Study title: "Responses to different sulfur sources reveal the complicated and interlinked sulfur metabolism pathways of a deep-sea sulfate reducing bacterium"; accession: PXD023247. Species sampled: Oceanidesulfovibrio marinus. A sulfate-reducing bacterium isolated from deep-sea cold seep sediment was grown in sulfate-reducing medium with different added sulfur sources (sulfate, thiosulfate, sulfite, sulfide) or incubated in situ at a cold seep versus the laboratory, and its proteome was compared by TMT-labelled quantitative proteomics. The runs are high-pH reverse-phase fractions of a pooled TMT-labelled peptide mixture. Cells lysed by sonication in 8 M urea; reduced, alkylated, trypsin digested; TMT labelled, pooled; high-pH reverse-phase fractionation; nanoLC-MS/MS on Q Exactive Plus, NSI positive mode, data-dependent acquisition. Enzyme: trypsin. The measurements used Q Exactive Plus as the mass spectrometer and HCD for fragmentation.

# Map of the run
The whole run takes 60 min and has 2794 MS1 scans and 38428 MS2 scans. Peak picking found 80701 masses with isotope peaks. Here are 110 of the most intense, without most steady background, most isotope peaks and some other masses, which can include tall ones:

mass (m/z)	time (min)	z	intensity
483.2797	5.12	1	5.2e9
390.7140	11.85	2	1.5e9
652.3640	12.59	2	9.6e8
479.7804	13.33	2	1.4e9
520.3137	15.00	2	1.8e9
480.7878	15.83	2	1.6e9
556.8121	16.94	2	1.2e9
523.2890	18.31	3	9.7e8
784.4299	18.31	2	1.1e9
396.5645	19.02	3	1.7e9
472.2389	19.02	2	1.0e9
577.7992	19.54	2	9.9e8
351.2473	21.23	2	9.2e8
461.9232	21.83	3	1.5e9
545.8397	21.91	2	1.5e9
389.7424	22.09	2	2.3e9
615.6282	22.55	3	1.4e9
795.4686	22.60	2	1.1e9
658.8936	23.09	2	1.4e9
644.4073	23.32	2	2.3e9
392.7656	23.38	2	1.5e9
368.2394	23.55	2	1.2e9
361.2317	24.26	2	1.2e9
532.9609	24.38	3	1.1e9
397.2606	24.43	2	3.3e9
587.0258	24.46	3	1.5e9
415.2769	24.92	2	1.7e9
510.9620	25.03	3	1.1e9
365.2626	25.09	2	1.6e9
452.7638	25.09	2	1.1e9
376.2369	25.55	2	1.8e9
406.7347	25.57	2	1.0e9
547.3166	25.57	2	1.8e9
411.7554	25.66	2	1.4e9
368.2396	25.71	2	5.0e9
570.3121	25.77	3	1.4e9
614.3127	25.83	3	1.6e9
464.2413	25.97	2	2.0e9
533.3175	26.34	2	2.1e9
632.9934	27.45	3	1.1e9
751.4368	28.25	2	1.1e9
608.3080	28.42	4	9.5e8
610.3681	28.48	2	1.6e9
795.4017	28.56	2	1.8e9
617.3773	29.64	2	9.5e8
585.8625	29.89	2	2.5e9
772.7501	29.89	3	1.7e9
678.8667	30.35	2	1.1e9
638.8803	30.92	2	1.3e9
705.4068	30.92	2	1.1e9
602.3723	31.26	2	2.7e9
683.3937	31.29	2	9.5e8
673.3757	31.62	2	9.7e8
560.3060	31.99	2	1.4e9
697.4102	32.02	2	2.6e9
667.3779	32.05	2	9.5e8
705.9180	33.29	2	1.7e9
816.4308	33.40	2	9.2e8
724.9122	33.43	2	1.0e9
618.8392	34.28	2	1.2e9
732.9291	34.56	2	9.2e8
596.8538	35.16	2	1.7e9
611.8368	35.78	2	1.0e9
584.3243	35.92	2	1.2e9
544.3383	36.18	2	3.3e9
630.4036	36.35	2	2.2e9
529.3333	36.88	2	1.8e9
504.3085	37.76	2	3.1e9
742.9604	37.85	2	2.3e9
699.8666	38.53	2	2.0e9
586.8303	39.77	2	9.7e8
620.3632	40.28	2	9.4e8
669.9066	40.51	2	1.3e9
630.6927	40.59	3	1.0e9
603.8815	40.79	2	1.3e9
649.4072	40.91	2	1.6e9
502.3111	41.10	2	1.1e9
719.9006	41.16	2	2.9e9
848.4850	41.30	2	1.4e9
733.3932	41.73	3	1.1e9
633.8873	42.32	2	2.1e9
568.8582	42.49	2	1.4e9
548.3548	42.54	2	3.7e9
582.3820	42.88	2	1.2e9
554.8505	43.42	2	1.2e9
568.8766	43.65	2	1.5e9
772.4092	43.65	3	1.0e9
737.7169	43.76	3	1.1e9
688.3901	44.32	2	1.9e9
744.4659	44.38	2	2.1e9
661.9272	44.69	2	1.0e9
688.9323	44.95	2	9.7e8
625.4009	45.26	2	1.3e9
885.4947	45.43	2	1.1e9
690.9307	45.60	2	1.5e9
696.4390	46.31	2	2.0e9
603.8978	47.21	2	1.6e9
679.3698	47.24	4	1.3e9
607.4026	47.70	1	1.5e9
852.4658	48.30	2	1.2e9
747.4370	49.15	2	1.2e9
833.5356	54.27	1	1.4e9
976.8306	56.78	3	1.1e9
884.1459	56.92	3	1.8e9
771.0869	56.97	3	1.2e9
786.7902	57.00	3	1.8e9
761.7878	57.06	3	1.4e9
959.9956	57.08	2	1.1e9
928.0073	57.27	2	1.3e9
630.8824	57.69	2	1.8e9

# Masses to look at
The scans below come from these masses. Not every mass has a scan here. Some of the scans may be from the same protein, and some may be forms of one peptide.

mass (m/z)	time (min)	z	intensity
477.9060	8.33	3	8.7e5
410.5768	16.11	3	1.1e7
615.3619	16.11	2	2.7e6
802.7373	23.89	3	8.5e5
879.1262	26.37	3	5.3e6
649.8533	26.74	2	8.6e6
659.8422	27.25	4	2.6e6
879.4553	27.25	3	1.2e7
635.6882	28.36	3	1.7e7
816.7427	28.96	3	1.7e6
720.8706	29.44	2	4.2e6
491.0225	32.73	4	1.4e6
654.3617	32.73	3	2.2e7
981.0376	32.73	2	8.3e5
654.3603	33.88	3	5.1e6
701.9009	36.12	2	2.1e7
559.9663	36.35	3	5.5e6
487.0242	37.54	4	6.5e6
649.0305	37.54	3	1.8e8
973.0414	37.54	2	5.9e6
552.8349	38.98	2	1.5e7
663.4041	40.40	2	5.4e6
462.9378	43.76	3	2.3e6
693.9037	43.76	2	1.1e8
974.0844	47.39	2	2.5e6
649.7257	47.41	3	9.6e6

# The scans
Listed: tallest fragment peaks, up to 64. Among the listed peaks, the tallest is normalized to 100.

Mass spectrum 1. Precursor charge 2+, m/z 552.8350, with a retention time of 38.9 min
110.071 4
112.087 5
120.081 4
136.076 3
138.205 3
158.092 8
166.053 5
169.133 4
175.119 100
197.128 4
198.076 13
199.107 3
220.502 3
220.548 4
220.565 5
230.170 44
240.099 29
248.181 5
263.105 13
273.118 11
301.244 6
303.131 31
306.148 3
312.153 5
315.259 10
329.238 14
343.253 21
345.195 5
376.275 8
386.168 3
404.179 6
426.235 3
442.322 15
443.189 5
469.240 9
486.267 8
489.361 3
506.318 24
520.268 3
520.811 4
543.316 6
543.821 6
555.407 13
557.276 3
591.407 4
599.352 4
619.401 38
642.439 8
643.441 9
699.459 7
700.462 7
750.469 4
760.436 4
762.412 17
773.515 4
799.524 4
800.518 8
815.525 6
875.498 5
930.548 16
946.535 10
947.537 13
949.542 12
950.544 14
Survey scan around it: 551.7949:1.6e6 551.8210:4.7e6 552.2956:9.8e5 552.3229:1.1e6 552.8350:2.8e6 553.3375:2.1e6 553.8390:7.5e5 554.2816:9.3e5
Peaks accounted for:
m/z 175.12: y1
m/z 486.27: y4
m/z 599.35: y5
m/z 762.41: y6
m/z 343.25: b1
m/z 506.32: b2
m/z 619.40: b3
m/z 815.53: b5
m/z 930.55: b6
m/z 158.09: y1-NH3
m/z 273.12: y2-NH3
m/z 469.24: y4-NH3
m/z 315.26: a1
m/z 591.41: a3
m/z 169.13: int(PV-CO)
m/z 197.13: int(PV)
m/z 312.15: int(PVD)
m/z 112.09: imm(R-NH3)
m/z 136.08: imm(Y)
m/z 230.17: intact tag
Rank 1: (tmt)-LYLPVDR, 99%
From: Transcription-repair-coupling factor (mfd, A0ABX6NC67)

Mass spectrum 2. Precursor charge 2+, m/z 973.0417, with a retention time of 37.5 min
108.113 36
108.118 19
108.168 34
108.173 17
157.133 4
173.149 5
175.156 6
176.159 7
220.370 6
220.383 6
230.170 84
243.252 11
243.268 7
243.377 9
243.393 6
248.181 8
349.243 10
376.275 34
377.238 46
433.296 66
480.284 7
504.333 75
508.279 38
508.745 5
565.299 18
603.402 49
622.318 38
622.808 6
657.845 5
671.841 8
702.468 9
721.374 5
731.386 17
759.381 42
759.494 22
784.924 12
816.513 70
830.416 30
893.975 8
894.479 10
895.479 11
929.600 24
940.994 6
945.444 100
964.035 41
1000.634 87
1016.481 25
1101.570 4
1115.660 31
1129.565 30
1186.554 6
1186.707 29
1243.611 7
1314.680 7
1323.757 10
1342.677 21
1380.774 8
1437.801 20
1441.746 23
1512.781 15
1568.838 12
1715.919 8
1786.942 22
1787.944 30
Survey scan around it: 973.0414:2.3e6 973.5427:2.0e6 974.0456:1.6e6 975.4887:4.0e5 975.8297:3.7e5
Peaks accounted for:
m/z 376.28: y1
m/z 433.30: y2
m/z 504.33: y3
m/z 603.40: y4
m/z 702.47: y5
m/z 759.49: y6
m/z 816.51: y7
m/z 929.60: y8
m/z 1000.63: y9
m/z 1115.66: y10
m/z 1186.71: y11
m/z 1323.76: y12
m/z 1380.77: y13
m/z 1437.80: y14
m/z 1568.84: y15
m/z 784.92: y15++
m/z 377.24: b1
m/z 508.28: b2
m/z 565.30: b3
m/z 622.32: b4
m/z 759.38: b5
m/z 830.42: b6
m/z 945.44: b7
m/z 1016.48: b8
m/z 508.75: b8++
m/z 1129.57: b9
m/z 1243.61: b11
m/z 1342.68: b12
m/z 671.84: b12++
m/z 1441.75: b13
m/z 721.37: b13++
m/z 1512.78: b14
m/z 349.24: a1
m/z 480.28: a2
m/z 731.39: a5
m/z 1101.57: a9
m/z 1314.68: a12
m/z 964.04: parent-H2O++
m/z 230.17: intact tag
Rank 1: (tmt)-FMGGHADALGGVVAGK(tmt), 99%
From: Cystathionine gamma-synthase family protein (E8L03_07280, A0ABX6NDU8)

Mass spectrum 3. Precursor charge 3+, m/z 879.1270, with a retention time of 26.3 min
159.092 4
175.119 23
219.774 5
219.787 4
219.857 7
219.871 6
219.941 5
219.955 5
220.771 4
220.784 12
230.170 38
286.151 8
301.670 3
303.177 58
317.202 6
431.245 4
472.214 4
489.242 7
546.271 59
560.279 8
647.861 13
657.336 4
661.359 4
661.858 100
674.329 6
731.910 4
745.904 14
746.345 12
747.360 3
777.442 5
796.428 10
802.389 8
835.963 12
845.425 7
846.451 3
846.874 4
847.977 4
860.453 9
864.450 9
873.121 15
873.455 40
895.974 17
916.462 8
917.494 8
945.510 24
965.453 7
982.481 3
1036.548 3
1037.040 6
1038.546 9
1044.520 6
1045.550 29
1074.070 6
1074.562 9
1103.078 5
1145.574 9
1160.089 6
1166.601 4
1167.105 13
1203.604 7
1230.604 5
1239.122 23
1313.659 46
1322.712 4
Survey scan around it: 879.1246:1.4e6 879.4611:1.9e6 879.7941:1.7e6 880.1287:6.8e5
Peaks accounted for:
m/z 175.12: y1
m/z 303.18: y2
m/z 489.24: y4
m/z 560.28: y5
m/z 845.43: y7
m/z 916.46: y8
m/z 1044.52: y9
m/z 1145.57: y10
m/z 1313.66: y12
m/z 657.34: y12++
m/z 835.96: y13++
m/z 917.49: y14++
m/z 1045.55: y16++
m/z 1160.09: y18++
m/z 317.20: b1
m/z 431.25: b2
m/z 546.27: b3
m/z 674.33: b4
m/z 802.39: b5
m/z 965.45: b6
m/z 1322.71: b7
m/z 661.86: b7++
m/z 745.90: b9++
m/z 796.43: b10++
m/z 860.45: b11++
m/z 895.97: b12++
m/z 945.51: b13++
m/z 1038.55: b14++
m/z 1074.07: b15++
m/z 1167.11: b17++
m/z 286.15: y2-NH3
m/z 472.21: y4-NH3
m/z 1036.55: y16-H2O++
m/z 1037.04: y16-NH3++
m/z 873.12: parent-H2O+++
m/z 873.46: parent-NH3+++
m/z 777.44: int(QQYK(tmt))
m/z 159.09: imm(W)
m/z 230.17: intact tag
m/z 1074.56: b15++ iso1
Rank 1: (tmt)-SNDQQYK(tmt)PATQAVWAGEQR, 99%
From: Cystathionine gamma-synthase family protein (E8L03_07280, A0ABX6NDU8)

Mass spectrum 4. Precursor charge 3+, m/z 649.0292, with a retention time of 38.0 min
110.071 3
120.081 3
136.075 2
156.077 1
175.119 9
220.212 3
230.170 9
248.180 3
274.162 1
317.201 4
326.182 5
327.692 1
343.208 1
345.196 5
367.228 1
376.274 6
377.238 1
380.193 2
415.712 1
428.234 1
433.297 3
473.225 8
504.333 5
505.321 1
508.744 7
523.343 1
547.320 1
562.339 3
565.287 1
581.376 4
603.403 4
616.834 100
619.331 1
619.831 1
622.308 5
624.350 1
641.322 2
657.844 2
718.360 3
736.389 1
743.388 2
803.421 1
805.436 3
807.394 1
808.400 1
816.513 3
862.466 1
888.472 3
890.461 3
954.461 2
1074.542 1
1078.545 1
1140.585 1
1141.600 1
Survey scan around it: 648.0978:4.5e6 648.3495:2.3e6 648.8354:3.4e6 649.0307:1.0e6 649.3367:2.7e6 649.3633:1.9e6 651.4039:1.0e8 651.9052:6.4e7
Same neutral mass as scan 2, at another charge. The peaks in common include that scan's b1, b8++, y1, y2, y3, y4 and y7.
Peaks accounted for:
m/z 376.27: y1
m/z 433.30: y2
m/z 504.33: y3
m/z 603.40: y4
m/z 816.51: y7
m/z 377.24: b1
m/z 380.19: b5++
m/z 415.71: b6++
m/z 473.23: b7++
m/z 508.74: b8++
m/z 565.29: b9++
m/z 622.31: b11++
m/z 110.07: imm(H)
m/z 120.08: imm(F)
m/z 230.17: intact tag
Rank 1: (tmt)-FMGGHADALGGVVAGK(tmt), 99%
From: Cystathionine gamma-synthase family protein (E8L03_07280, A0ABX6NDU8)
Apparently also in the isolation window: (tmt)-DM(ox)PFAFPAR (2+), giving y1 175.12, y3 343.21, y7 805.44, b5 807.39, b6 954.46

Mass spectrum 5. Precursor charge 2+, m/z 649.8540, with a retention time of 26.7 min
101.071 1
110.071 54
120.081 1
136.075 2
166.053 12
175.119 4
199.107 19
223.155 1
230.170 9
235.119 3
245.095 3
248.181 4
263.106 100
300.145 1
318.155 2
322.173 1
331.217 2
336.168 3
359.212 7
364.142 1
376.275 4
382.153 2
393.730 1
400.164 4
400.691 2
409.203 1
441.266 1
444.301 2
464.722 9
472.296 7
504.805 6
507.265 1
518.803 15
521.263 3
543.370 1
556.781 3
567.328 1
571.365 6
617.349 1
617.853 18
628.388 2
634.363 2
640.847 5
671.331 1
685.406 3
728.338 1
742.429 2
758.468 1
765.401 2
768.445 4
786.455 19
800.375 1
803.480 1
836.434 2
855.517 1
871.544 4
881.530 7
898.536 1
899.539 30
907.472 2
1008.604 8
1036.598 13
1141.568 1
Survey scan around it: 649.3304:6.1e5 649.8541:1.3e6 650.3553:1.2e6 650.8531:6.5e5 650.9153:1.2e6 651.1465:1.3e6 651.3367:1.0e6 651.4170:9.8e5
Peaks accounted for:
m/z 166.05: y1
m/z 263.11: y2
m/z 400.16: y3
m/z 728.34: y7
m/z 359.21: b1
m/z 472.30: b2
m/z 571.37: b3
m/z 628.39: b4
m/z 685.41: b5
m/z 786.46: b6
m/z 899.54: b7
m/z 1036.60: b8
m/z 518.80: b8++
m/z 567.33: b9++
m/z 199.11: y2-CH4SO
m/z 245.10: y2-H2O
m/z 336.17: y3-CH4SO
m/z 382.15: y3-H2O
m/z 768.45: b6-H2O
m/z 881.53: b7-H2O
m/z 331.22: a1
m/z 444.30: a2
m/z 543.37: a3
m/z 871.54: a7
m/z 1008.60: a8
m/z 617.85: parent-CH4SO++
m/z 640.85: parent-H2O++
m/z 235.12: int(HP)
m/z 110.07: imm(H)
m/z 230.17: intact tag
Rank 1: (tmt)-EIVGGTLHPM(ox), 99%
From: Cystathionine gamma-synthase family protein (E8L03_07280, A0ABX6NDU8)

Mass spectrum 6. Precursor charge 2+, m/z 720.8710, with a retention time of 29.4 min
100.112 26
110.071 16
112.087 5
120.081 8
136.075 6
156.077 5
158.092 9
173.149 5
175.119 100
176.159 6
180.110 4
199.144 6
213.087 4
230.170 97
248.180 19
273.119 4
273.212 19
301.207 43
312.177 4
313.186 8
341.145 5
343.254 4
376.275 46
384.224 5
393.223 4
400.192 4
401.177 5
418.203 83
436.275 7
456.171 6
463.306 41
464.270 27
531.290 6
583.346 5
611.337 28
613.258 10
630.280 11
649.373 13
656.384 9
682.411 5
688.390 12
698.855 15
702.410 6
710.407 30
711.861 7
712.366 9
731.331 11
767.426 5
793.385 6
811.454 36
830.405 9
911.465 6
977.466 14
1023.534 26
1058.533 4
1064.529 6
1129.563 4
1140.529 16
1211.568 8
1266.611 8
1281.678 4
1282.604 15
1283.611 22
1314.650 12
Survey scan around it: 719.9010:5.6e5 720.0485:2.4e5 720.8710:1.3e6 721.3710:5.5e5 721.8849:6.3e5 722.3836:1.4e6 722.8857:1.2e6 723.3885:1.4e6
Peaks accounted for:
m/z 175.12: y1
m/z 418.20: y3
m/z 630.28: y5
m/z 731.33: y6
m/z 830.41: y7
m/z 977.47: y8
m/z 1140.53: y9
m/z 301.21: b1
m/z 464.27: b2
m/z 611.34: b3
m/z 710.41: b4
m/z 811.45: b5
m/z 1023.53: b7
m/z 1266.61: b9
m/z 158.09: y1-NH3
m/z 273.12: y2-NH3
m/z 400.19: y3-H2O
m/z 401.18: y3-NH3
m/z 613.26: y5-NH3
m/z 273.21: a1
m/z 436.28: a2
m/z 583.35: a3
m/z 682.41: a4
m/z 711.86: parent-H2O++
m/z 213.09: int(PD)
m/z 341.15: int(PDQ)
m/z 456.17: int(PDQD)
m/z 112.09: imm(R-NH3)
m/z 120.08: imm(F)
m/z 136.08: imm(Y)
m/z 230.17: intact tag
m/z 712.37: parent-H2O++ iso1
Rank 1: (tmt)-AYFVTPDQDR, 99%
From: Transcription-repair-coupling factor (mfd, A0ABX6NC67)

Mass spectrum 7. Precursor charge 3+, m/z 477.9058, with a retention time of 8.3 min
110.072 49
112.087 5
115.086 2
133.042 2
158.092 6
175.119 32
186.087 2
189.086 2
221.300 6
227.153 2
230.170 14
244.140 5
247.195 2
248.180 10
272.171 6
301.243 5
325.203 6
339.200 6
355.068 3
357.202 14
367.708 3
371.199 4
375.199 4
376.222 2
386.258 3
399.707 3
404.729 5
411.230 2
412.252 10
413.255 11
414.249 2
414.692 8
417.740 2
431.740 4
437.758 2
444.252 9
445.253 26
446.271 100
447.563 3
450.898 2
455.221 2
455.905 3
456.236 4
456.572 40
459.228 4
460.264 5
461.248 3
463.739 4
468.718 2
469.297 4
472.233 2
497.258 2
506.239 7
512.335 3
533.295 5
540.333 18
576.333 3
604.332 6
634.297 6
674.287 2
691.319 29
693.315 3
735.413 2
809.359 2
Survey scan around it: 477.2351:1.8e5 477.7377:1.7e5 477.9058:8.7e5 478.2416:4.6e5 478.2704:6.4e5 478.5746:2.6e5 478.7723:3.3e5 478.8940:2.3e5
Peaks accounted for:
m/z 175.12: y1
m/z 375.20: y3
m/z 506.24: y4
m/z 634.30: y5
m/z 691.32: y6
m/z 414.69: y7++
m/z 386.26: b2
m/z 533.30: b3
m/z 604.33: b4
m/z 371.20: b5++
m/z 399.71: b6++
m/z 463.74: b7++
m/z 158.09: y1-NH3
m/z 674.29: y6-NH3
m/z 469.30: b3-CH4SO
m/z 540.33: b4-CH4SO
m/z 455.22: b7-NH3++
m/z 301.24: a1
m/z 576.33: a4
m/z 456.57: parent-CH4SO+++
m/z 472.23: parent-NH3+++
m/z 110.07: imm(H)
m/z 112.09: imm(R-NH3)
m/z 230.17: intact tag
Rank 1: (tmt)-VGM(ox)AHGQMAER, 99%
From: Transcription-repair-coupling factor (mfd, A0ABX6NC67)

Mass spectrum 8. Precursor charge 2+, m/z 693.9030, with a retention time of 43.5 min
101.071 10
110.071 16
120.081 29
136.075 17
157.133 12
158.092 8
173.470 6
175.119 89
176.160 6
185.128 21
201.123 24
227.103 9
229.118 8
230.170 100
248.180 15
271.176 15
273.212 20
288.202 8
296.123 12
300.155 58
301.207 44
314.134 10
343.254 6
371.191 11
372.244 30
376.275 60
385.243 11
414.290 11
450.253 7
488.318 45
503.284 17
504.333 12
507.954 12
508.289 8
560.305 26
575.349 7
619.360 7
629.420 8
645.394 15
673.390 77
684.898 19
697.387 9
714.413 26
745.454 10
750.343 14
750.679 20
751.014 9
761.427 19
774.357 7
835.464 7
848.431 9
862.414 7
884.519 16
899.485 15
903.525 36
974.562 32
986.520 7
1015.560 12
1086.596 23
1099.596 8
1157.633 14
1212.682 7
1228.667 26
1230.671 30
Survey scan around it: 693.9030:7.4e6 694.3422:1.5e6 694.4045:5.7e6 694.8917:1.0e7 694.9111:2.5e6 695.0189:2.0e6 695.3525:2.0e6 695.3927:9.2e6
Peaks accounted for:
m/z 175.12: y1
m/z 288.20: y2
m/z 488.32: y4
m/z 714.41: y6
m/z 884.52: y8
m/z 1015.56: y9
m/z 1086.60: y10
m/z 301.21: b1
m/z 372.24: b2
m/z 503.28: b3
m/z 560.31: b4
m/z 673.39: b5
m/z 899.49: b7
m/z 986.52: b8
m/z 1099.60: b9
m/z 1212.68: b10
m/z 158.09: y1-NH3
m/z 271.18: y2-NH3
m/z 697.39: y6-NH3
m/z 273.21: a1
m/z 645.39: a5
m/z 684.90: parent-H2O++
m/z 201.12: int(SL)
m/z 227.10: int(PE)
m/z 296.12: int(PES-H2O)
m/z 314.13: int(PES)
m/z 230.17: intact tag
Rank 1: (tmt)-AAMGIPESLIR, 99%
From: Cystathionine gamma-synthase family protein (E8L03_07280, A0ABX6NDU8)

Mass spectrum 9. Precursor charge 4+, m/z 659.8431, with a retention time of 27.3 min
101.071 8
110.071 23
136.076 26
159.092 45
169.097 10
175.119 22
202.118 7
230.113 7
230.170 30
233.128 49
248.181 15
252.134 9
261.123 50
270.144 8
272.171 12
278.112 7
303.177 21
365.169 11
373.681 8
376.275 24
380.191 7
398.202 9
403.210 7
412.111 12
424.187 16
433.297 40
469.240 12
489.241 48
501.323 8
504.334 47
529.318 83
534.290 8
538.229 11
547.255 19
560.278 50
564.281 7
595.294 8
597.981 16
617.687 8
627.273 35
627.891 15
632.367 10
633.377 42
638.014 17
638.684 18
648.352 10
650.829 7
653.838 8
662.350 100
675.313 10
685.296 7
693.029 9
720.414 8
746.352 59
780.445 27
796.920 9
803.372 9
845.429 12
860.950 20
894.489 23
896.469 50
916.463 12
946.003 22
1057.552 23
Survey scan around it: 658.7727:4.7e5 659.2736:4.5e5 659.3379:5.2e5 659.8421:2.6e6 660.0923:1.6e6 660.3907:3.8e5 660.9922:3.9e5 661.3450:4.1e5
Relative to scan 3, this peptide measures about 0.98 Da heavier. Shared peaks include that scan's y1, y2, y4, y5, y7 and y8. Moved by the same mass, divided by the ion's charge: that scan's b3 to 547.26, b4 to 675.31, b5 to 803.37, b7++ to 662.35, b10++ to 796.92.
Peaks accounted for:
m/z 175.12: y1
m/z 303.18: y2
m/z 489.24: y4
m/z 560.28: y5
m/z 746.35: y6
m/z 373.68: y6++
m/z 845.43: y7
m/z 916.46: y8
m/z 547.26: b3
m/z 675.31: b4
m/z 803.37: b5
m/z 662.35: b7++
m/z 796.92: b10++
m/z 860.95: b11++
m/z 896.47: b12++
m/z 946.00: b13++
m/z 365.17: y6-NH3++
m/z 564.28: y10-H2O++
m/z 653.84: b7-NH3++
m/z 169.10: int(PA)
m/z 202.12: int(TQ-CO)
m/z 230.11: int(TQ)
m/z 252.13: int(PAT-H2O)
m/z 270.14: int(PAT)
m/z 398.20: int(PATQ)
m/z 469.24: int(PATQA)
m/z 101.07: imm(Q)
m/z 136.08: imm(Y)
m/z 159.09: imm(W)
m/z 230.17: intact tag
Rank 1: (tmt)-SN(deam)DQQYK(tmt)PATQAVWAGEQR, 95%
From: Cystathionine gamma-synthase family protein (E8L03_07280, A0ABX6NDU8)

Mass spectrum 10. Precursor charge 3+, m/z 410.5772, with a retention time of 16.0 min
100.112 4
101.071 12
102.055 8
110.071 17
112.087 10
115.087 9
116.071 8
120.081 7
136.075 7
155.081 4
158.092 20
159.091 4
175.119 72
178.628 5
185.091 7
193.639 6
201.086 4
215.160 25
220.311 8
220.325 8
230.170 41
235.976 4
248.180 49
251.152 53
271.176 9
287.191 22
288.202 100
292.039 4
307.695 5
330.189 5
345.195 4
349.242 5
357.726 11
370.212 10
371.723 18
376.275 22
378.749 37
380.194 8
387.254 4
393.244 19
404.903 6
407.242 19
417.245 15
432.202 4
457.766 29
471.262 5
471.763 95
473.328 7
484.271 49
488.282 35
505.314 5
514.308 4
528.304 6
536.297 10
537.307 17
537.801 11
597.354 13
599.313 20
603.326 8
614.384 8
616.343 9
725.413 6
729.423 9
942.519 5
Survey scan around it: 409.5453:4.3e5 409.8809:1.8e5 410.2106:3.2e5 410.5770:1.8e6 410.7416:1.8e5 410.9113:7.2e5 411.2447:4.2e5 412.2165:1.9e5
Peaks accounted for:
m/z 175.12: y1
m/z 288.20: y2
m/z 417.25: y3
m/z 488.28: y4
m/z 616.34: y5
m/z 729.42: y6
m/z 193.64: b1++
m/z 251.15: b2++
m/z 614.38: b3
m/z 307.70: b3++
m/z 371.72: b4++
m/z 407.24: b5++
m/z 942.52: b6
m/z 471.76: b6++
m/z 528.30: b7++
m/z 158.09: y1-NH3
m/z 271.18: y2-NH3
m/z 599.31: y5-NH3
m/z 484.27: b2-NH3
m/z 597.35: b3-NH3
m/z 725.41: b4-NH3
m/z 404.90: parent-NH3+++
m/z 201.09: int(AE)
m/z 101.07: imm(Q)
m/z 102.06: imm(E)
m/z 112.09: imm(R-NH3)
m/z 230.17: intact tag
Rank 1: (tmt)-RDLQAEIR, 99%
From: Transcription-repair-coupling factor (mfd, A0ABX6NC67)

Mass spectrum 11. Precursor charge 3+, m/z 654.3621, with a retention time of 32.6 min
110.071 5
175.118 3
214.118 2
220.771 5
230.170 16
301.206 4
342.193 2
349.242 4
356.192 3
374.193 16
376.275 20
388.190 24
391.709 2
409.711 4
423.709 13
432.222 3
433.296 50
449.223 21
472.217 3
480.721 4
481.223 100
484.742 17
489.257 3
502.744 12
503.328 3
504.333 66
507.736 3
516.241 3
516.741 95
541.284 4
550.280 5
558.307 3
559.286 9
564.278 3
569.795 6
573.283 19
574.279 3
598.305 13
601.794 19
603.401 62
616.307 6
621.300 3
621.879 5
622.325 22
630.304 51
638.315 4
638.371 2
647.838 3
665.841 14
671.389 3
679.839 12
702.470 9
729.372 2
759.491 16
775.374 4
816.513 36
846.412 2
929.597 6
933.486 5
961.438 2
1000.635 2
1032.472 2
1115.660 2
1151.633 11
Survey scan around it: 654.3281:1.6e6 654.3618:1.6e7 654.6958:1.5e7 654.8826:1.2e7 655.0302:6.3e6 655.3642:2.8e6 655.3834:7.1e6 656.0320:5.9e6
Relative to scan 2, the neutral mass is about 16.00 Da heavier. The peaks in common include that scan's y3, y4, y5, y6, y7, y8, y9 and y10. Shifted by that mass: that scan's b4 to 638.32, b5 to 775.37, b6 to 846.41, b7 to 961.44, b8 to 1032.47.
Peaks accounted for:
m/z 376.28: y1
m/z 433.30: y2
m/z 504.33: y3
m/z 603.40: y4
m/z 702.47: y5
m/z 759.49: y6
m/z 816.51: y7
m/z 929.60: y8
m/z 1000.64: y9
m/z 1115.66: y10
m/z 638.32: b4
m/z 775.37: b5
m/z 388.19: b5++
m/z 846.41: b6
m/z 423.71: b6++
m/z 961.44: b7
m/z 481.22: b7++
m/z 1032.47: b8
m/z 516.74: b8++
m/z 573.28: b9++
m/z 601.79: b10++
m/z 630.30: b11++
m/z 679.84: b12++
m/z 729.37: b13++
m/z 472.22: b7-H2O++
m/z 507.74: b8-H2O++
m/z 564.28: b9-H2O++
m/z 621.30: b11-H2O++
m/z 349.24: a1
m/z 214.12: int(GGV)
m/z 110.07: imm(H)
m/z 230.17: intact tag
Rank 1: (tmt)-FM(ox)GGHADALGGVVAGK(tmt), 99%
From: Cystathionine gamma-synthase family protein (E8L03_07280, A0ABX6NDU8)

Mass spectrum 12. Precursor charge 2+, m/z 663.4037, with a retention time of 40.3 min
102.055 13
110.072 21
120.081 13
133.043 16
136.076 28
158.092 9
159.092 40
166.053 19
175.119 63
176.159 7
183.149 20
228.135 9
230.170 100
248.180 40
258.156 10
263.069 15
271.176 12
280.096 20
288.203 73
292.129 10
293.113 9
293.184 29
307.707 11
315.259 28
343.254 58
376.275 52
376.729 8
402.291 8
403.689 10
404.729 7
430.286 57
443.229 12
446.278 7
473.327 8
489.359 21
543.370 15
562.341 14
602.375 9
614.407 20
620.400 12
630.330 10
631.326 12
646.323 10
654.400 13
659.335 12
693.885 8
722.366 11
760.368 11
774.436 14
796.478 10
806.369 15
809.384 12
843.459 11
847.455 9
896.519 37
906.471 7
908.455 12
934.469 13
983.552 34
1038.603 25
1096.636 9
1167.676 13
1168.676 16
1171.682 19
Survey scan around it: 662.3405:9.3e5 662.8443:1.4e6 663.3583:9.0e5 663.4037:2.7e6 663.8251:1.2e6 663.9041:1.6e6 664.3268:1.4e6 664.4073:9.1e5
Peaks accounted for:
m/z 175.12: y1
m/z 288.20: y2
m/z 896.52: y8
m/z 983.55: y9
m/z 343.25: b1
m/z 430.29: b2
m/z 796.48: b6
m/z 1038.60: b8
m/z 158.09: y1-NH3
m/z 271.18: y2-NH3
m/z 315.26: a1
m/z 402.29: a2
m/z 654.40: parent-H2O++
m/z 102.06: imm(E)
m/z 230.17: intact tag
Rank 1: (tmt)-LSPPATLELR, 99%
From: Transcription-repair-coupling factor (mfd, A0ABX6NC67)

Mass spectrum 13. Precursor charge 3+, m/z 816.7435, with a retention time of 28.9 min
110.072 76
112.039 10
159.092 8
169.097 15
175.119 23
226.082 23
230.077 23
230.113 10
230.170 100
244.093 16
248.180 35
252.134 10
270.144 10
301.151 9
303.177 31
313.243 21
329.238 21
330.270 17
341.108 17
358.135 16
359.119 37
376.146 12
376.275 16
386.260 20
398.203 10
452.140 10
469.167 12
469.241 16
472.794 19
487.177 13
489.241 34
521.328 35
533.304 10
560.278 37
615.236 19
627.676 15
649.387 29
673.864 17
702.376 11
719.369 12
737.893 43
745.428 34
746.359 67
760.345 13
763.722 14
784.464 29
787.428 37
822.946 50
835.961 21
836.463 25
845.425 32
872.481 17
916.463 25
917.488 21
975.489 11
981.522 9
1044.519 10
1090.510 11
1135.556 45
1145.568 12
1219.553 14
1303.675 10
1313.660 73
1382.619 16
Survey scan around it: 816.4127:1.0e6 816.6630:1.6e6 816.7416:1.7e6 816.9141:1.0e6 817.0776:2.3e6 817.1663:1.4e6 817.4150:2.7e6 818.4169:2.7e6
Against scan 3, the neutral mass is about 187.15 Da lighter. The peaks in common include scan 3's y5, y7, y8, y9, y10, y12, y13++ and y14++. Moved by the same mass: that scan's b2 to 244.09, b3 to 359.12, b4 to 487.18, b5 to 615.24, b7 to 1135.56.
Peaks accounted for:
m/z 175.12: y1
m/z 303.18: y2
m/z 489.24: y4
m/z 560.28: y5
m/z 746.36: y6
m/z 845.43: y7
m/z 916.46: y8
m/z 1044.52: y9
m/z 1145.57: y10
m/z 1313.66: y12
m/z 835.96: y13++
m/z 917.49: y14++
m/z 981.52: y15++
m/z 244.09: b2
m/z 359.12: b3
m/z 487.18: b4
m/z 615.24: b5
m/z 1135.56: b7
m/z 226.08: b2-H2O
m/z 341.11: b3-H2O
m/z 469.17: b4-H2O
m/z 252.13: int(PAT-H2O)
m/z 270.14: int(PAT)
m/z 301.15: int(ATQ)
m/z 358.14: int(NDQ)
m/z 398.20: int(PATQ)
m/z 469.24: int(PATQA)
m/z 649.39: int(QYK(tmt))
m/z 159.09: imm(W)
m/z 230.17: intact tag
m/z 836.46: y13++ iso1
Rank 1: (ac)-SNDQQYK(tmt)PATQAVWAGEQR, 99%
From: Cystathionine gamma-synthase family protein (E8L03_07280, A0ABX6NDU8)

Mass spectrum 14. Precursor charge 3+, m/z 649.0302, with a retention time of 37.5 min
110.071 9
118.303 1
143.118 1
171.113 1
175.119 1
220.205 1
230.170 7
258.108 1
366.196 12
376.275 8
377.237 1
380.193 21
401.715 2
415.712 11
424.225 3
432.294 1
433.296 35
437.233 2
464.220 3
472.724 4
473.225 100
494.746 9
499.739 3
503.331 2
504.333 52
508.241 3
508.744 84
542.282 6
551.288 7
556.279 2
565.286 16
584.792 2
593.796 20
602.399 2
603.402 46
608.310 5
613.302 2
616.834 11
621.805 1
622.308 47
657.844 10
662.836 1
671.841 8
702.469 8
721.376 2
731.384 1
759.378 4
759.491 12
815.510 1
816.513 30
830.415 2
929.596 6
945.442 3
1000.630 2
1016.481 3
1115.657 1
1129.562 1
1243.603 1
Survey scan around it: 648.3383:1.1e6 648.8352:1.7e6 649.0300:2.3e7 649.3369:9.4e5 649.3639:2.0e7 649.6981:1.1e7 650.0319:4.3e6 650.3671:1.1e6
The same neutral mass as scan 2, in a different charge state and at about the same time. The peaks in common include scan 2's y3, y4, y5, y6, y7, y8, y9 and y10.
Peaks accounted for:
m/z 376.28: y1
m/z 433.30: y2
m/z 504.33: y3
m/z 603.40: y4
m/z 702.47: y5
m/z 759.49: y6
m/z 816.51: y7
m/z 929.60: y8
m/z 1000.63: y9
m/z 1115.66: y10
m/z 377.24: b1
m/z 759.38: b5
m/z 380.19: b5++
m/z 830.42: b6
m/z 415.71: b6++
m/z 945.44: b7
m/z 473.23: b7++
m/z 1016.48: b8
m/z 508.74: b8++
m/z 1129.56: b9
m/z 565.29: b9++
m/z 593.80: b10++
m/z 1243.60: b11
m/z 622.31: b11++
m/z 671.84: b12++
m/z 721.38: b13++
m/z 464.22: b7-H2O++
m/z 499.74: b8-H2O++
m/z 556.28: b9-H2O++
m/z 584.79: b10-H2O++
m/z 613.30: b11-H2O++
m/z 662.84: b12-H2O++
m/z 731.38: a5
m/z 143.12: int(LG-CO)
m/z 171.11: int(LG)
m/z 258.11: int(ADA)
m/z 110.07: imm(H)
m/z 230.17: intact tag
Rank 1: (tmt)-FMGGHADALGGVVAGK(tmt), 99%
From: Cystathionine gamma-synthase family protein (E8L03_07280, A0ABX6NDU8)

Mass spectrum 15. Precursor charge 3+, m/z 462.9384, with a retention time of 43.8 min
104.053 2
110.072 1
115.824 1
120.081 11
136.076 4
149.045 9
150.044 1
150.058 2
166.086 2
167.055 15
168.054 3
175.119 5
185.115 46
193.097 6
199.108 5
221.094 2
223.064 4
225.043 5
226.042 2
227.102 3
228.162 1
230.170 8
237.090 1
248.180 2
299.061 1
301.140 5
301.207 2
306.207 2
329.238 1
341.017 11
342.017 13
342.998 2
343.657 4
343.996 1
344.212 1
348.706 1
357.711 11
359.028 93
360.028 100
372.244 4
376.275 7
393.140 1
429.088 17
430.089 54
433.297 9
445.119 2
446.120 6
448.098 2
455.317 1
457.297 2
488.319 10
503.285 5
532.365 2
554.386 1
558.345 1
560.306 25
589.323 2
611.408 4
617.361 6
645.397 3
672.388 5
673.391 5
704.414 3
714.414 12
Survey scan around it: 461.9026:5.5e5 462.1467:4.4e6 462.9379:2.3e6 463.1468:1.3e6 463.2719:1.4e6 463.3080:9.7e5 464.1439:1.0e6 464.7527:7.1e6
Same neutral mass as scan 8, in a different charge state and at about the same time. Shared peaks include that scan's b1, b2, b3, b4, b5, y1, y4 and y6.
Peaks accounted for:
m/z 175.12: y1
m/z 488.32: y4
m/z 617.36: y5
m/z 714.41: y6
m/z 357.71: y6++
m/z 301.21: b1
m/z 372.24: b2
m/z 503.29: b3
m/z 560.31: b4
m/z 673.39: b5
m/z 348.71: y6-H2O++
m/z 645.40: a5
m/z 104.05: imm(M)
m/z 230.17: intact tag
Rank 1: (tmt)-AAMGIPESLIR, 99%
From: Cystathionine gamma-synthase family protein (E8L03_07280, A0ABX6NDU8)

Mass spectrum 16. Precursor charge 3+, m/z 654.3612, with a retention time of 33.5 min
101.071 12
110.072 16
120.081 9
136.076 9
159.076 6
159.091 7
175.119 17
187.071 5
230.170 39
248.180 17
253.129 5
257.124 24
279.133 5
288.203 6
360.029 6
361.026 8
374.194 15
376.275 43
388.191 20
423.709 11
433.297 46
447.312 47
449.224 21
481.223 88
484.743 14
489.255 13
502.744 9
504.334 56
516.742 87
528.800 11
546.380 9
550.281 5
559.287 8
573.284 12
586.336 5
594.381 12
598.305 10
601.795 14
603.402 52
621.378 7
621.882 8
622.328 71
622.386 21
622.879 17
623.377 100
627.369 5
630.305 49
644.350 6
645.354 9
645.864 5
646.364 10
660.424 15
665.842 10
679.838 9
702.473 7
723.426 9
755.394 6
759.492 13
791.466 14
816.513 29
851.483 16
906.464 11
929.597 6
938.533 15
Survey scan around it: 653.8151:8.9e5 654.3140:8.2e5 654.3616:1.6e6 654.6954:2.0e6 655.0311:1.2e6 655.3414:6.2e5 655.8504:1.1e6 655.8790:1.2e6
Same precursor as scan 11. Recurring here: scan 11's y1, y2, y3, y4, y5, y6, y7 and y8.
Peaks accounted for:
m/z 376.28: y1
m/z 433.30: y2
m/z 504.33: y3
m/z 603.40: y4
m/z 702.47: y5
m/z 759.49: y6
m/z 816.51: y7
m/z 929.60: y8
m/z 388.19: b5++
m/z 423.71: b6++
m/z 481.22: b7++
m/z 516.74: b8++
m/z 573.28: b9++
m/z 601.80: b10++
m/z 630.31: b11++
m/z 679.84: b12++
m/z 159.08: int(AD-CO)
m/z 187.07: int(AD)
m/z 110.07: imm(H)
m/z 120.08: imm(F)
m/z 230.17: intact tag
Rank 1: (tmt)-FM(ox)GGHADALGGVVAGK(tmt), 98%
From: Cystathionine gamma-synthase family protein (E8L03_07280, A0ABX6NDU8)

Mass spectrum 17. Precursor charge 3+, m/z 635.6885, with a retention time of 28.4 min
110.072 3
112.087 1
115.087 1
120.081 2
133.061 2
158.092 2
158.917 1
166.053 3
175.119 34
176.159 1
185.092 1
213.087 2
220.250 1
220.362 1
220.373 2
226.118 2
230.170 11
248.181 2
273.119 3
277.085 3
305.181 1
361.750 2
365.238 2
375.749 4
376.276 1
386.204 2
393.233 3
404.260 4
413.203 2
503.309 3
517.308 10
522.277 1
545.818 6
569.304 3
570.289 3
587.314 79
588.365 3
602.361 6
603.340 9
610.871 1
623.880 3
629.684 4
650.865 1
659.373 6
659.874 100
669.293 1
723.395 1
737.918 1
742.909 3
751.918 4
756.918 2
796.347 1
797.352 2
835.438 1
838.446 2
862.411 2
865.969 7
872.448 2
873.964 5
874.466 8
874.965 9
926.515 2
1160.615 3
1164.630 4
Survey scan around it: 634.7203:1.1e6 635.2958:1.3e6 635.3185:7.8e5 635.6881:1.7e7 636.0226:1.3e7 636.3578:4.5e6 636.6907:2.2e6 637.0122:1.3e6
Peaks accounted for:
m/z 175.12: y1
m/z 587.31: y5
m/z 872.45: y8
m/z 756.92: y12++
m/z 393.23: b1
m/z 375.75: b2++
m/z 404.26: b3++
m/z 517.31: b5++
m/z 545.82: b6++
m/z 602.36: b7++
m/z 659.87: b8++
m/z 751.92: b10++
m/z 865.97: b12++
m/z 158.09: y1-NH3
m/z 273.12: y2-NH3
m/z 386.20: y3-NH3
m/z 569.30: y5-H2O
m/z 570.29: y5-NH3
m/z 650.87: b8-H2O++
m/z 742.91: b10-H2O++
m/z 365.24: a1
m/z 629.68: parent-H2O+++
m/z 185.09: int(PS)
m/z 213.09: int(DP)
m/z 413.20: int(IDPS)
m/z 112.09: imm(R-NH3)
m/z 230.17: intact tag
Rank 1: (tmt)-YK(tmt)GPEGIDPSLDR, 99%
From: Transcription-repair-coupling factor (mfd, A0ABX6NC67)

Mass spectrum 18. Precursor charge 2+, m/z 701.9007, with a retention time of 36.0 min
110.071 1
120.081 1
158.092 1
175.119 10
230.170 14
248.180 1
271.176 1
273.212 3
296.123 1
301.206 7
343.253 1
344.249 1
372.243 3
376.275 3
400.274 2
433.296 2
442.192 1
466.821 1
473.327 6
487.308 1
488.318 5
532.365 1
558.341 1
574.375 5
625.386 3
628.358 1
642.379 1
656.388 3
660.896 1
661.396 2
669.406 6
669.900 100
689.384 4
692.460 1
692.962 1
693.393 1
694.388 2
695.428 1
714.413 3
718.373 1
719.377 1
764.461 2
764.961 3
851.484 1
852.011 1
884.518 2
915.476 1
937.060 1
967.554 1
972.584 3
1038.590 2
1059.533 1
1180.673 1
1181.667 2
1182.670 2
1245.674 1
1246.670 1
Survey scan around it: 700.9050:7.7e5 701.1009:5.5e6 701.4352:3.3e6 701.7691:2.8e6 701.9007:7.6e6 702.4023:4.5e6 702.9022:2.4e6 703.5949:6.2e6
Against scan 15, this peptide measures about 15.99 Da heavier. The peaks in common include that scan's b1, b2, y1, y4 and y6. Shifted by that mass: scan 15's b5 to 689.38.
Peaks accounted for:
m/z 175.12: y1
m/z 488.32: y4
m/z 714.41: y6
m/z 884.52: y8
m/z 301.21: b1
m/z 372.24: b2
m/z 689.38: b5
m/z 915.48: b7
m/z 158.09: y1-NH3
m/z 271.18: y2-NH3
m/z 967.55: y9-CH4SO
m/z 1038.59: y10-CH4SO
m/z 625.39: b5-CH4SO
m/z 851.48: b7-CH4SO
m/z 273.21: a1
m/z 344.25: a2
m/z 669.90: parent-CH4SO++
m/z 230.17: intact tag
Rank 1: (tmt)-AAM(ox)GIPESLIR, 99%
From: Cystathionine gamma-synthase family protein (E8L03_07280, A0ABX6NDU8)

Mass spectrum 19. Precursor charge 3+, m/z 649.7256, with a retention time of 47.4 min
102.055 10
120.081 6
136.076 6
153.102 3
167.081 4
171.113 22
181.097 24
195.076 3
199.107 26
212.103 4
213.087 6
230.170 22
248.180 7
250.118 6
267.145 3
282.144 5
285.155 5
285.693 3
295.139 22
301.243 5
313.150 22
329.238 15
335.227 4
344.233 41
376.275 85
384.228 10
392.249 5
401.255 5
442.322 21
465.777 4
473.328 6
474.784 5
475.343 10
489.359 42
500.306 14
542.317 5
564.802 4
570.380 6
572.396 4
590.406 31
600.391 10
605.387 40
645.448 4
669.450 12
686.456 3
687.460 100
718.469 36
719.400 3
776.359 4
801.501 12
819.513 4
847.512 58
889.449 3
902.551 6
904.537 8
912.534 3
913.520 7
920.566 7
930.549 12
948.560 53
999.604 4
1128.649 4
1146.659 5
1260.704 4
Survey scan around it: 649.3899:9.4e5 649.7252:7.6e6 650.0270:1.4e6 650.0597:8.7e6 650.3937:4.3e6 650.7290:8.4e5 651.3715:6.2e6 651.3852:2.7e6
Peaks accounted for:
m/z 376.28: y1
m/z 489.36: y2
m/z 590.41: y3
m/z 687.46: y4
m/z 344.23: y4++
m/z 801.50: y5
m/z 401.26: y5++
m/z 902.55: y6
m/z 999.60: y7
m/z 500.31: y7++
m/z 329.24: b1
m/z 442.32: b2
m/z 605.39: b3
m/z 718.47: b4
m/z 847.51: b5
m/z 948.56: b6
m/z 1146.66: b8
m/z 1260.70: b9
m/z 572.40: y3-H2O
m/z 669.45: y4-H2O
m/z 335.23: y4-H2O++
m/z 392.25: y5-H2O++
m/z 542.32: y8-NH3++
m/z 930.55: b6-H2O
m/z 1128.65: b8-H2O
m/z 301.24: a1
m/z 819.51: a5
m/z 920.57: a6
m/z 171.11: int(TP-CO)
m/z 181.10: int(TP-H2O)
m/z 199.11: int(TP)
m/z 212.10: int(NP)
m/z 295.14: int(PTN-H2O)
m/z 313.15: int(PTN)
m/z 102.06: imm(E)
m/z 136.08: imm(Y)
m/z 230.17: intact tag
Rank 1: (tmt)-VLYLETPTNPTIK(tmt), 99%
From: Cystathionine gamma-synthase family protein (E8L03_07280, A0ABX6NDU8)

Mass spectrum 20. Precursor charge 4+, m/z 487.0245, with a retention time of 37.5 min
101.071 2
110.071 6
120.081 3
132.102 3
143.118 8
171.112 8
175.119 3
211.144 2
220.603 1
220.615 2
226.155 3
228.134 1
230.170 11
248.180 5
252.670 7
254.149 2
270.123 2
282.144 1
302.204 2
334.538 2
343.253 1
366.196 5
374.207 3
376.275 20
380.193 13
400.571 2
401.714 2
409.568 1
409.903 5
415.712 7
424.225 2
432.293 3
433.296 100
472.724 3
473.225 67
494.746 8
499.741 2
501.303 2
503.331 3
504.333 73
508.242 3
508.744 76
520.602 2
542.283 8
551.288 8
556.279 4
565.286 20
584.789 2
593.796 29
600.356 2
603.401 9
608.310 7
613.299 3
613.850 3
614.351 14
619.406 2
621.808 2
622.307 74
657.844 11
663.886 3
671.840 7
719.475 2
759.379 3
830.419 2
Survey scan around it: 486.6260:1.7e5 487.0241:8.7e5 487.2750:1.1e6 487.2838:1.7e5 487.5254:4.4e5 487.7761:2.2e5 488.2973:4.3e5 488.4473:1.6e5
The same neutral mass as scan 2, at another charge and at about the same time. Recurring here: scan 2's b5, b6, b8++, b12++, y1, y2, y3 and y4.
Peaks accounted for:
m/z 376.28: y1
m/z 433.30: y2
m/z 504.33: y3
m/z 252.67: y3++
m/z 603.40: y4
m/z 302.20: y4++
m/z 759.38: b5
m/z 380.19: b5++
m/z 830.42: b6
m/z 415.71: b6++
m/z 473.23: b7++
m/z 508.74: b8++
m/z 565.29: b9++
m/z 593.80: b10++
m/z 622.31: b11++
m/z 671.84: b12++
m/z 499.74: b8-H2O++
m/z 556.28: b9-H2O++
m/z 584.79: b10-H2O++
m/z 613.30: b11-H2O++
m/z 143.12: int(LG-CO)
m/z 171.11: int(LG)
m/z 228.13: int(LGG)
m/z 110.07: imm(H)
m/z 120.08: imm(F)
m/z 230.17: intact tag
Rank 1: (tmt)-FMGGHADALGGVVAGK(tmt), 99%
From: Cystathionine gamma-synthase family protein (E8L03_07280, A0ABX6NDU8)

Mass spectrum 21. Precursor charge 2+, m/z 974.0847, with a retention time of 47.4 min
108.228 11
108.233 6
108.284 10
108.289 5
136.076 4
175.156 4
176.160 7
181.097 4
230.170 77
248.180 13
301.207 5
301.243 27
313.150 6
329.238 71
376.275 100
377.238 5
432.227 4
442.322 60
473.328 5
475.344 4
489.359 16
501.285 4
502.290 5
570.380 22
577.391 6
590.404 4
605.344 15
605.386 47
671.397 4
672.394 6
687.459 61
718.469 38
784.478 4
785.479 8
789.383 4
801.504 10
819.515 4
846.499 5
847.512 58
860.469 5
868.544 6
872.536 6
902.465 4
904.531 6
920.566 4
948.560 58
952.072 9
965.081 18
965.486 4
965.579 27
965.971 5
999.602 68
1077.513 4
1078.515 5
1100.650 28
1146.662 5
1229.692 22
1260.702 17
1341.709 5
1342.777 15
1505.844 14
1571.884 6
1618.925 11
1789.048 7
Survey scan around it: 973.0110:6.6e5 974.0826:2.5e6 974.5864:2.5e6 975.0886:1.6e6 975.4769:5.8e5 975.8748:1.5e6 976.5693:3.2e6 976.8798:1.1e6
The same neutral mass as scan 19, in a different charge state and at about the same time. Recurring here: that scan's b8, b9, y1, y2, y3, y4, y5 and y7.
Peaks accounted for:
m/z 376.28: y1
m/z 489.36: y2
m/z 590.40: y3
m/z 687.46: y4
m/z 801.50: y5
m/z 999.60: y7
m/z 1100.65: y8
m/z 1229.69: y9
m/z 1342.78: y10
m/z 1505.84: y11
m/z 1618.93: y12
m/z 329.24: b1
m/z 442.32: b2
m/z 605.39: b3
m/z 718.47: b4
m/z 847.51: b5
m/z 948.56: b6
m/z 1146.66: b8
m/z 1260.70: b9
m/z 1571.88: b12
m/z 784.48: y5-NH3
m/z 301.24: a1
m/z 577.39: a3
m/z 819.52: a5
m/z 920.57: a6
m/z 965.08: parent-H2O++
m/z 313.15: int(PTN)
m/z 136.08: imm(Y)
m/z 230.17: intact tag
m/z 965.58: parent-H2O++ iso1
Rank 1: (tmt)-VLYLETPTNPTIK(tmt), 99%
From: Cystathionine gamma-synthase family protein (E8L03_07280, A0ABX6NDU8)

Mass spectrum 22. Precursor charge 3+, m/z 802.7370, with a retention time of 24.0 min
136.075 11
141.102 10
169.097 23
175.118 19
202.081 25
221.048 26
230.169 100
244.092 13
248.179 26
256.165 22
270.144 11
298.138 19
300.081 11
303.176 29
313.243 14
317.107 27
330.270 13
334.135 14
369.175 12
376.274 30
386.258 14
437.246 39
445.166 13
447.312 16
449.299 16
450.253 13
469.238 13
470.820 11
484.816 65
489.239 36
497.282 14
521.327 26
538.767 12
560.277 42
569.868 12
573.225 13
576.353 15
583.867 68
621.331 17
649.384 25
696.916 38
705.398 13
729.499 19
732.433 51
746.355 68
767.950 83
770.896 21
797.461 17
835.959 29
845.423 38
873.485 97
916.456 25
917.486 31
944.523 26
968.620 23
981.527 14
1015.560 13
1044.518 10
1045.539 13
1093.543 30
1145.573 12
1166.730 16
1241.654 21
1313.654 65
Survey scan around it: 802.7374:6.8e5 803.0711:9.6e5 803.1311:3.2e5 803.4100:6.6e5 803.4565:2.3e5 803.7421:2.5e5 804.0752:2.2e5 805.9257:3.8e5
Against scan 3, this peptide measures about 229.17 Da lighter. The peaks in common include that scan's y7, y8, y9, y10, y12, y13++, y14++ and y16++. Moved by the same mass: scan 3's b2 to 202.08, b3 to 317.11, b4 to 445.17, b5 to 573.23, b7 to 1093.54.
Peaks accounted for:
m/z 175.12: y1
m/z 303.18: y2
m/z 489.24: y4
m/z 560.28: y5
m/z 746.36: y6
m/z 845.42: y7
m/z 916.46: y8
m/z 1044.52: y9
m/z 1145.57: y10
m/z 1313.65: y12
m/z 835.96: y13++
m/z 917.49: y14++
m/z 981.53: y15++
m/z 1045.54: y16++
m/z 202.08: b2
m/z 317.11: b3
m/z 445.17: b4
m/z 573.23: b5
m/z 1093.54: b7
m/z 300.08: b3-NH3
m/z 538.77: b7-NH3++
m/z 270.14: int(PAT)
m/z 469.24: int(PATQA)
m/z 649.38: int(QYK(tmt))
m/z 136.08: imm(Y)
m/z 230.17: intact tag
Rank 1: SNDQQYK(tmt)PATQAVWAGEQR, 99%
From: Cystathionine gamma-synthase family protein (E8L03_07280, A0ABX6NDU8)

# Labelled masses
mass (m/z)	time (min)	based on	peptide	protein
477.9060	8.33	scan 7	(tmt)-VGM(ox)AHGQMAER	mfd
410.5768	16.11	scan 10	(tmt)-RDLQAEIR	mfd
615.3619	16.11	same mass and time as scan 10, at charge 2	(tmt)-RDLQAEIR	mfd
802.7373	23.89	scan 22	SNDQQYK(tmt)PATQAVWAGEQR	Cystathionine gamma-synthase family protein (A0ABX6NDU8)
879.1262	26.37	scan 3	(tmt)-SNDQQYK(tmt)PATQAVWAGEQR	Cystathionine gamma-synthase family protein (A0ABX6NDU8)
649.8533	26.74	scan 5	(tmt)-EIVGGTLHPM(ox)	Cystathionine gamma-synthase family protein (A0ABX6NDU8)
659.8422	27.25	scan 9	(tmt)-SN(deam)DQQYK(tmt)PATQAVWAGEQR	Cystathionine gamma-synthase family protein (A0ABX6NDU8)
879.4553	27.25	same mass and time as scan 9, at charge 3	(tmt)-SN(deam)DQQYK(tmt)PATQAVWAGEQR	Cystathionine gamma-synthase family protein (A0ABX6NDU8)
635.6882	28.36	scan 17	(tmt)-YK(tmt)GPEGIDPSLDR	mfd
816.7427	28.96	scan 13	(ac)-SNDQQYK(tmt)PATQAVWAGEQR	Cystathionine gamma-synthase family protein (A0ABX6NDU8)
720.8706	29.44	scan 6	(tmt)-AYFVTPDQDR	mfd
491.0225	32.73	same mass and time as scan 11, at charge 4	(tmt)-FM(ox)GGHADALGGVVAGK(tmt)	Cystathionine gamma-synthase family protein (A0ABX6NDU8)
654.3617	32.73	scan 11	(tmt)-FM(ox)GGHADALGGVVAGK(tmt)	Cystathionine gamma-synthase family protein (A0ABX6NDU8)
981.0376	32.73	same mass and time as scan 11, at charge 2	(tmt)-FM(ox)GGHADALGGVVAGK(tmt)	Cystathionine gamma-synthase family protein (A0ABX6NDU8)
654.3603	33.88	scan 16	(tmt)-FM(ox)GGHADALGGVVAGK(tmt)	Cystathionine gamma-synthase family protein (A0ABX6NDU8)
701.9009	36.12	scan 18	(tmt)-AAM(ox)GIPESLIR	Cystathionine gamma-synthase family protein (A0ABX6NDU8)
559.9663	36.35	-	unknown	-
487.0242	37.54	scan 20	(tmt)-FMGGHADALGGVVAGK(tmt)	Cystathionine gamma-synthase family protein (A0ABX6NDU8)
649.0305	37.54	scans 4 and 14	(tmt)-FMGGHADALGGVVAGK(tmt)	Cystathionine gamma-synthase family protein (A0ABX6NDU8)
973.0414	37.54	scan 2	(tmt)-FMGGHADALGGVVAGK(tmt)	Cystathionine gamma-synthase family protein (A0ABX6NDU8)
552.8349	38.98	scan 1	(tmt)-LYLPVDR	mfd
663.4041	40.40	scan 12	(tmt)-LSPPATLELR	mfd
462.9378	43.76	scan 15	(tmt)-AAMGIPESLIR	Cystathionine gamma-synthase family protein (A0ABX6NDU8)
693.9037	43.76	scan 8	(tmt)-AAMGIPESLIR	Cystathionine gamma-synthase family protein (A0ABX6NDU8)
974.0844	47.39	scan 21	(tmt)-VLYLETPTNPTIK(tmt)	Cystathionine gamma-synthase family protein (A0ABX6NDU8)
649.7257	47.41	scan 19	(tmt)-VLYLETPTNPTIK(tmt)	Cystathionine gamma-synthase family protein (A0ABX6NDU8)

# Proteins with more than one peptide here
- Scans 1, 6, 7, 10, 12 and 17: 6 peptides of Transcription-repair-coupling factor (mfd, A0ABX6NC67). These scans cover residues 550-556, 563-575, 869-879, 943-952, 1066-1073 and 1140-1149 of its 1180 residues.
- Scans 2, 3, 4, 5, 8, 9, 11, 13, 14, 15, 16, 18, 19, 20, 21 and 22: 5 peptides of Cystathionine gamma-synthase family protein (E8L03_07280, A0ABX6NDU8). These scans cover residues 2-20, 152-164, 211-226, 238-247 and 363-373 of its 393 residues.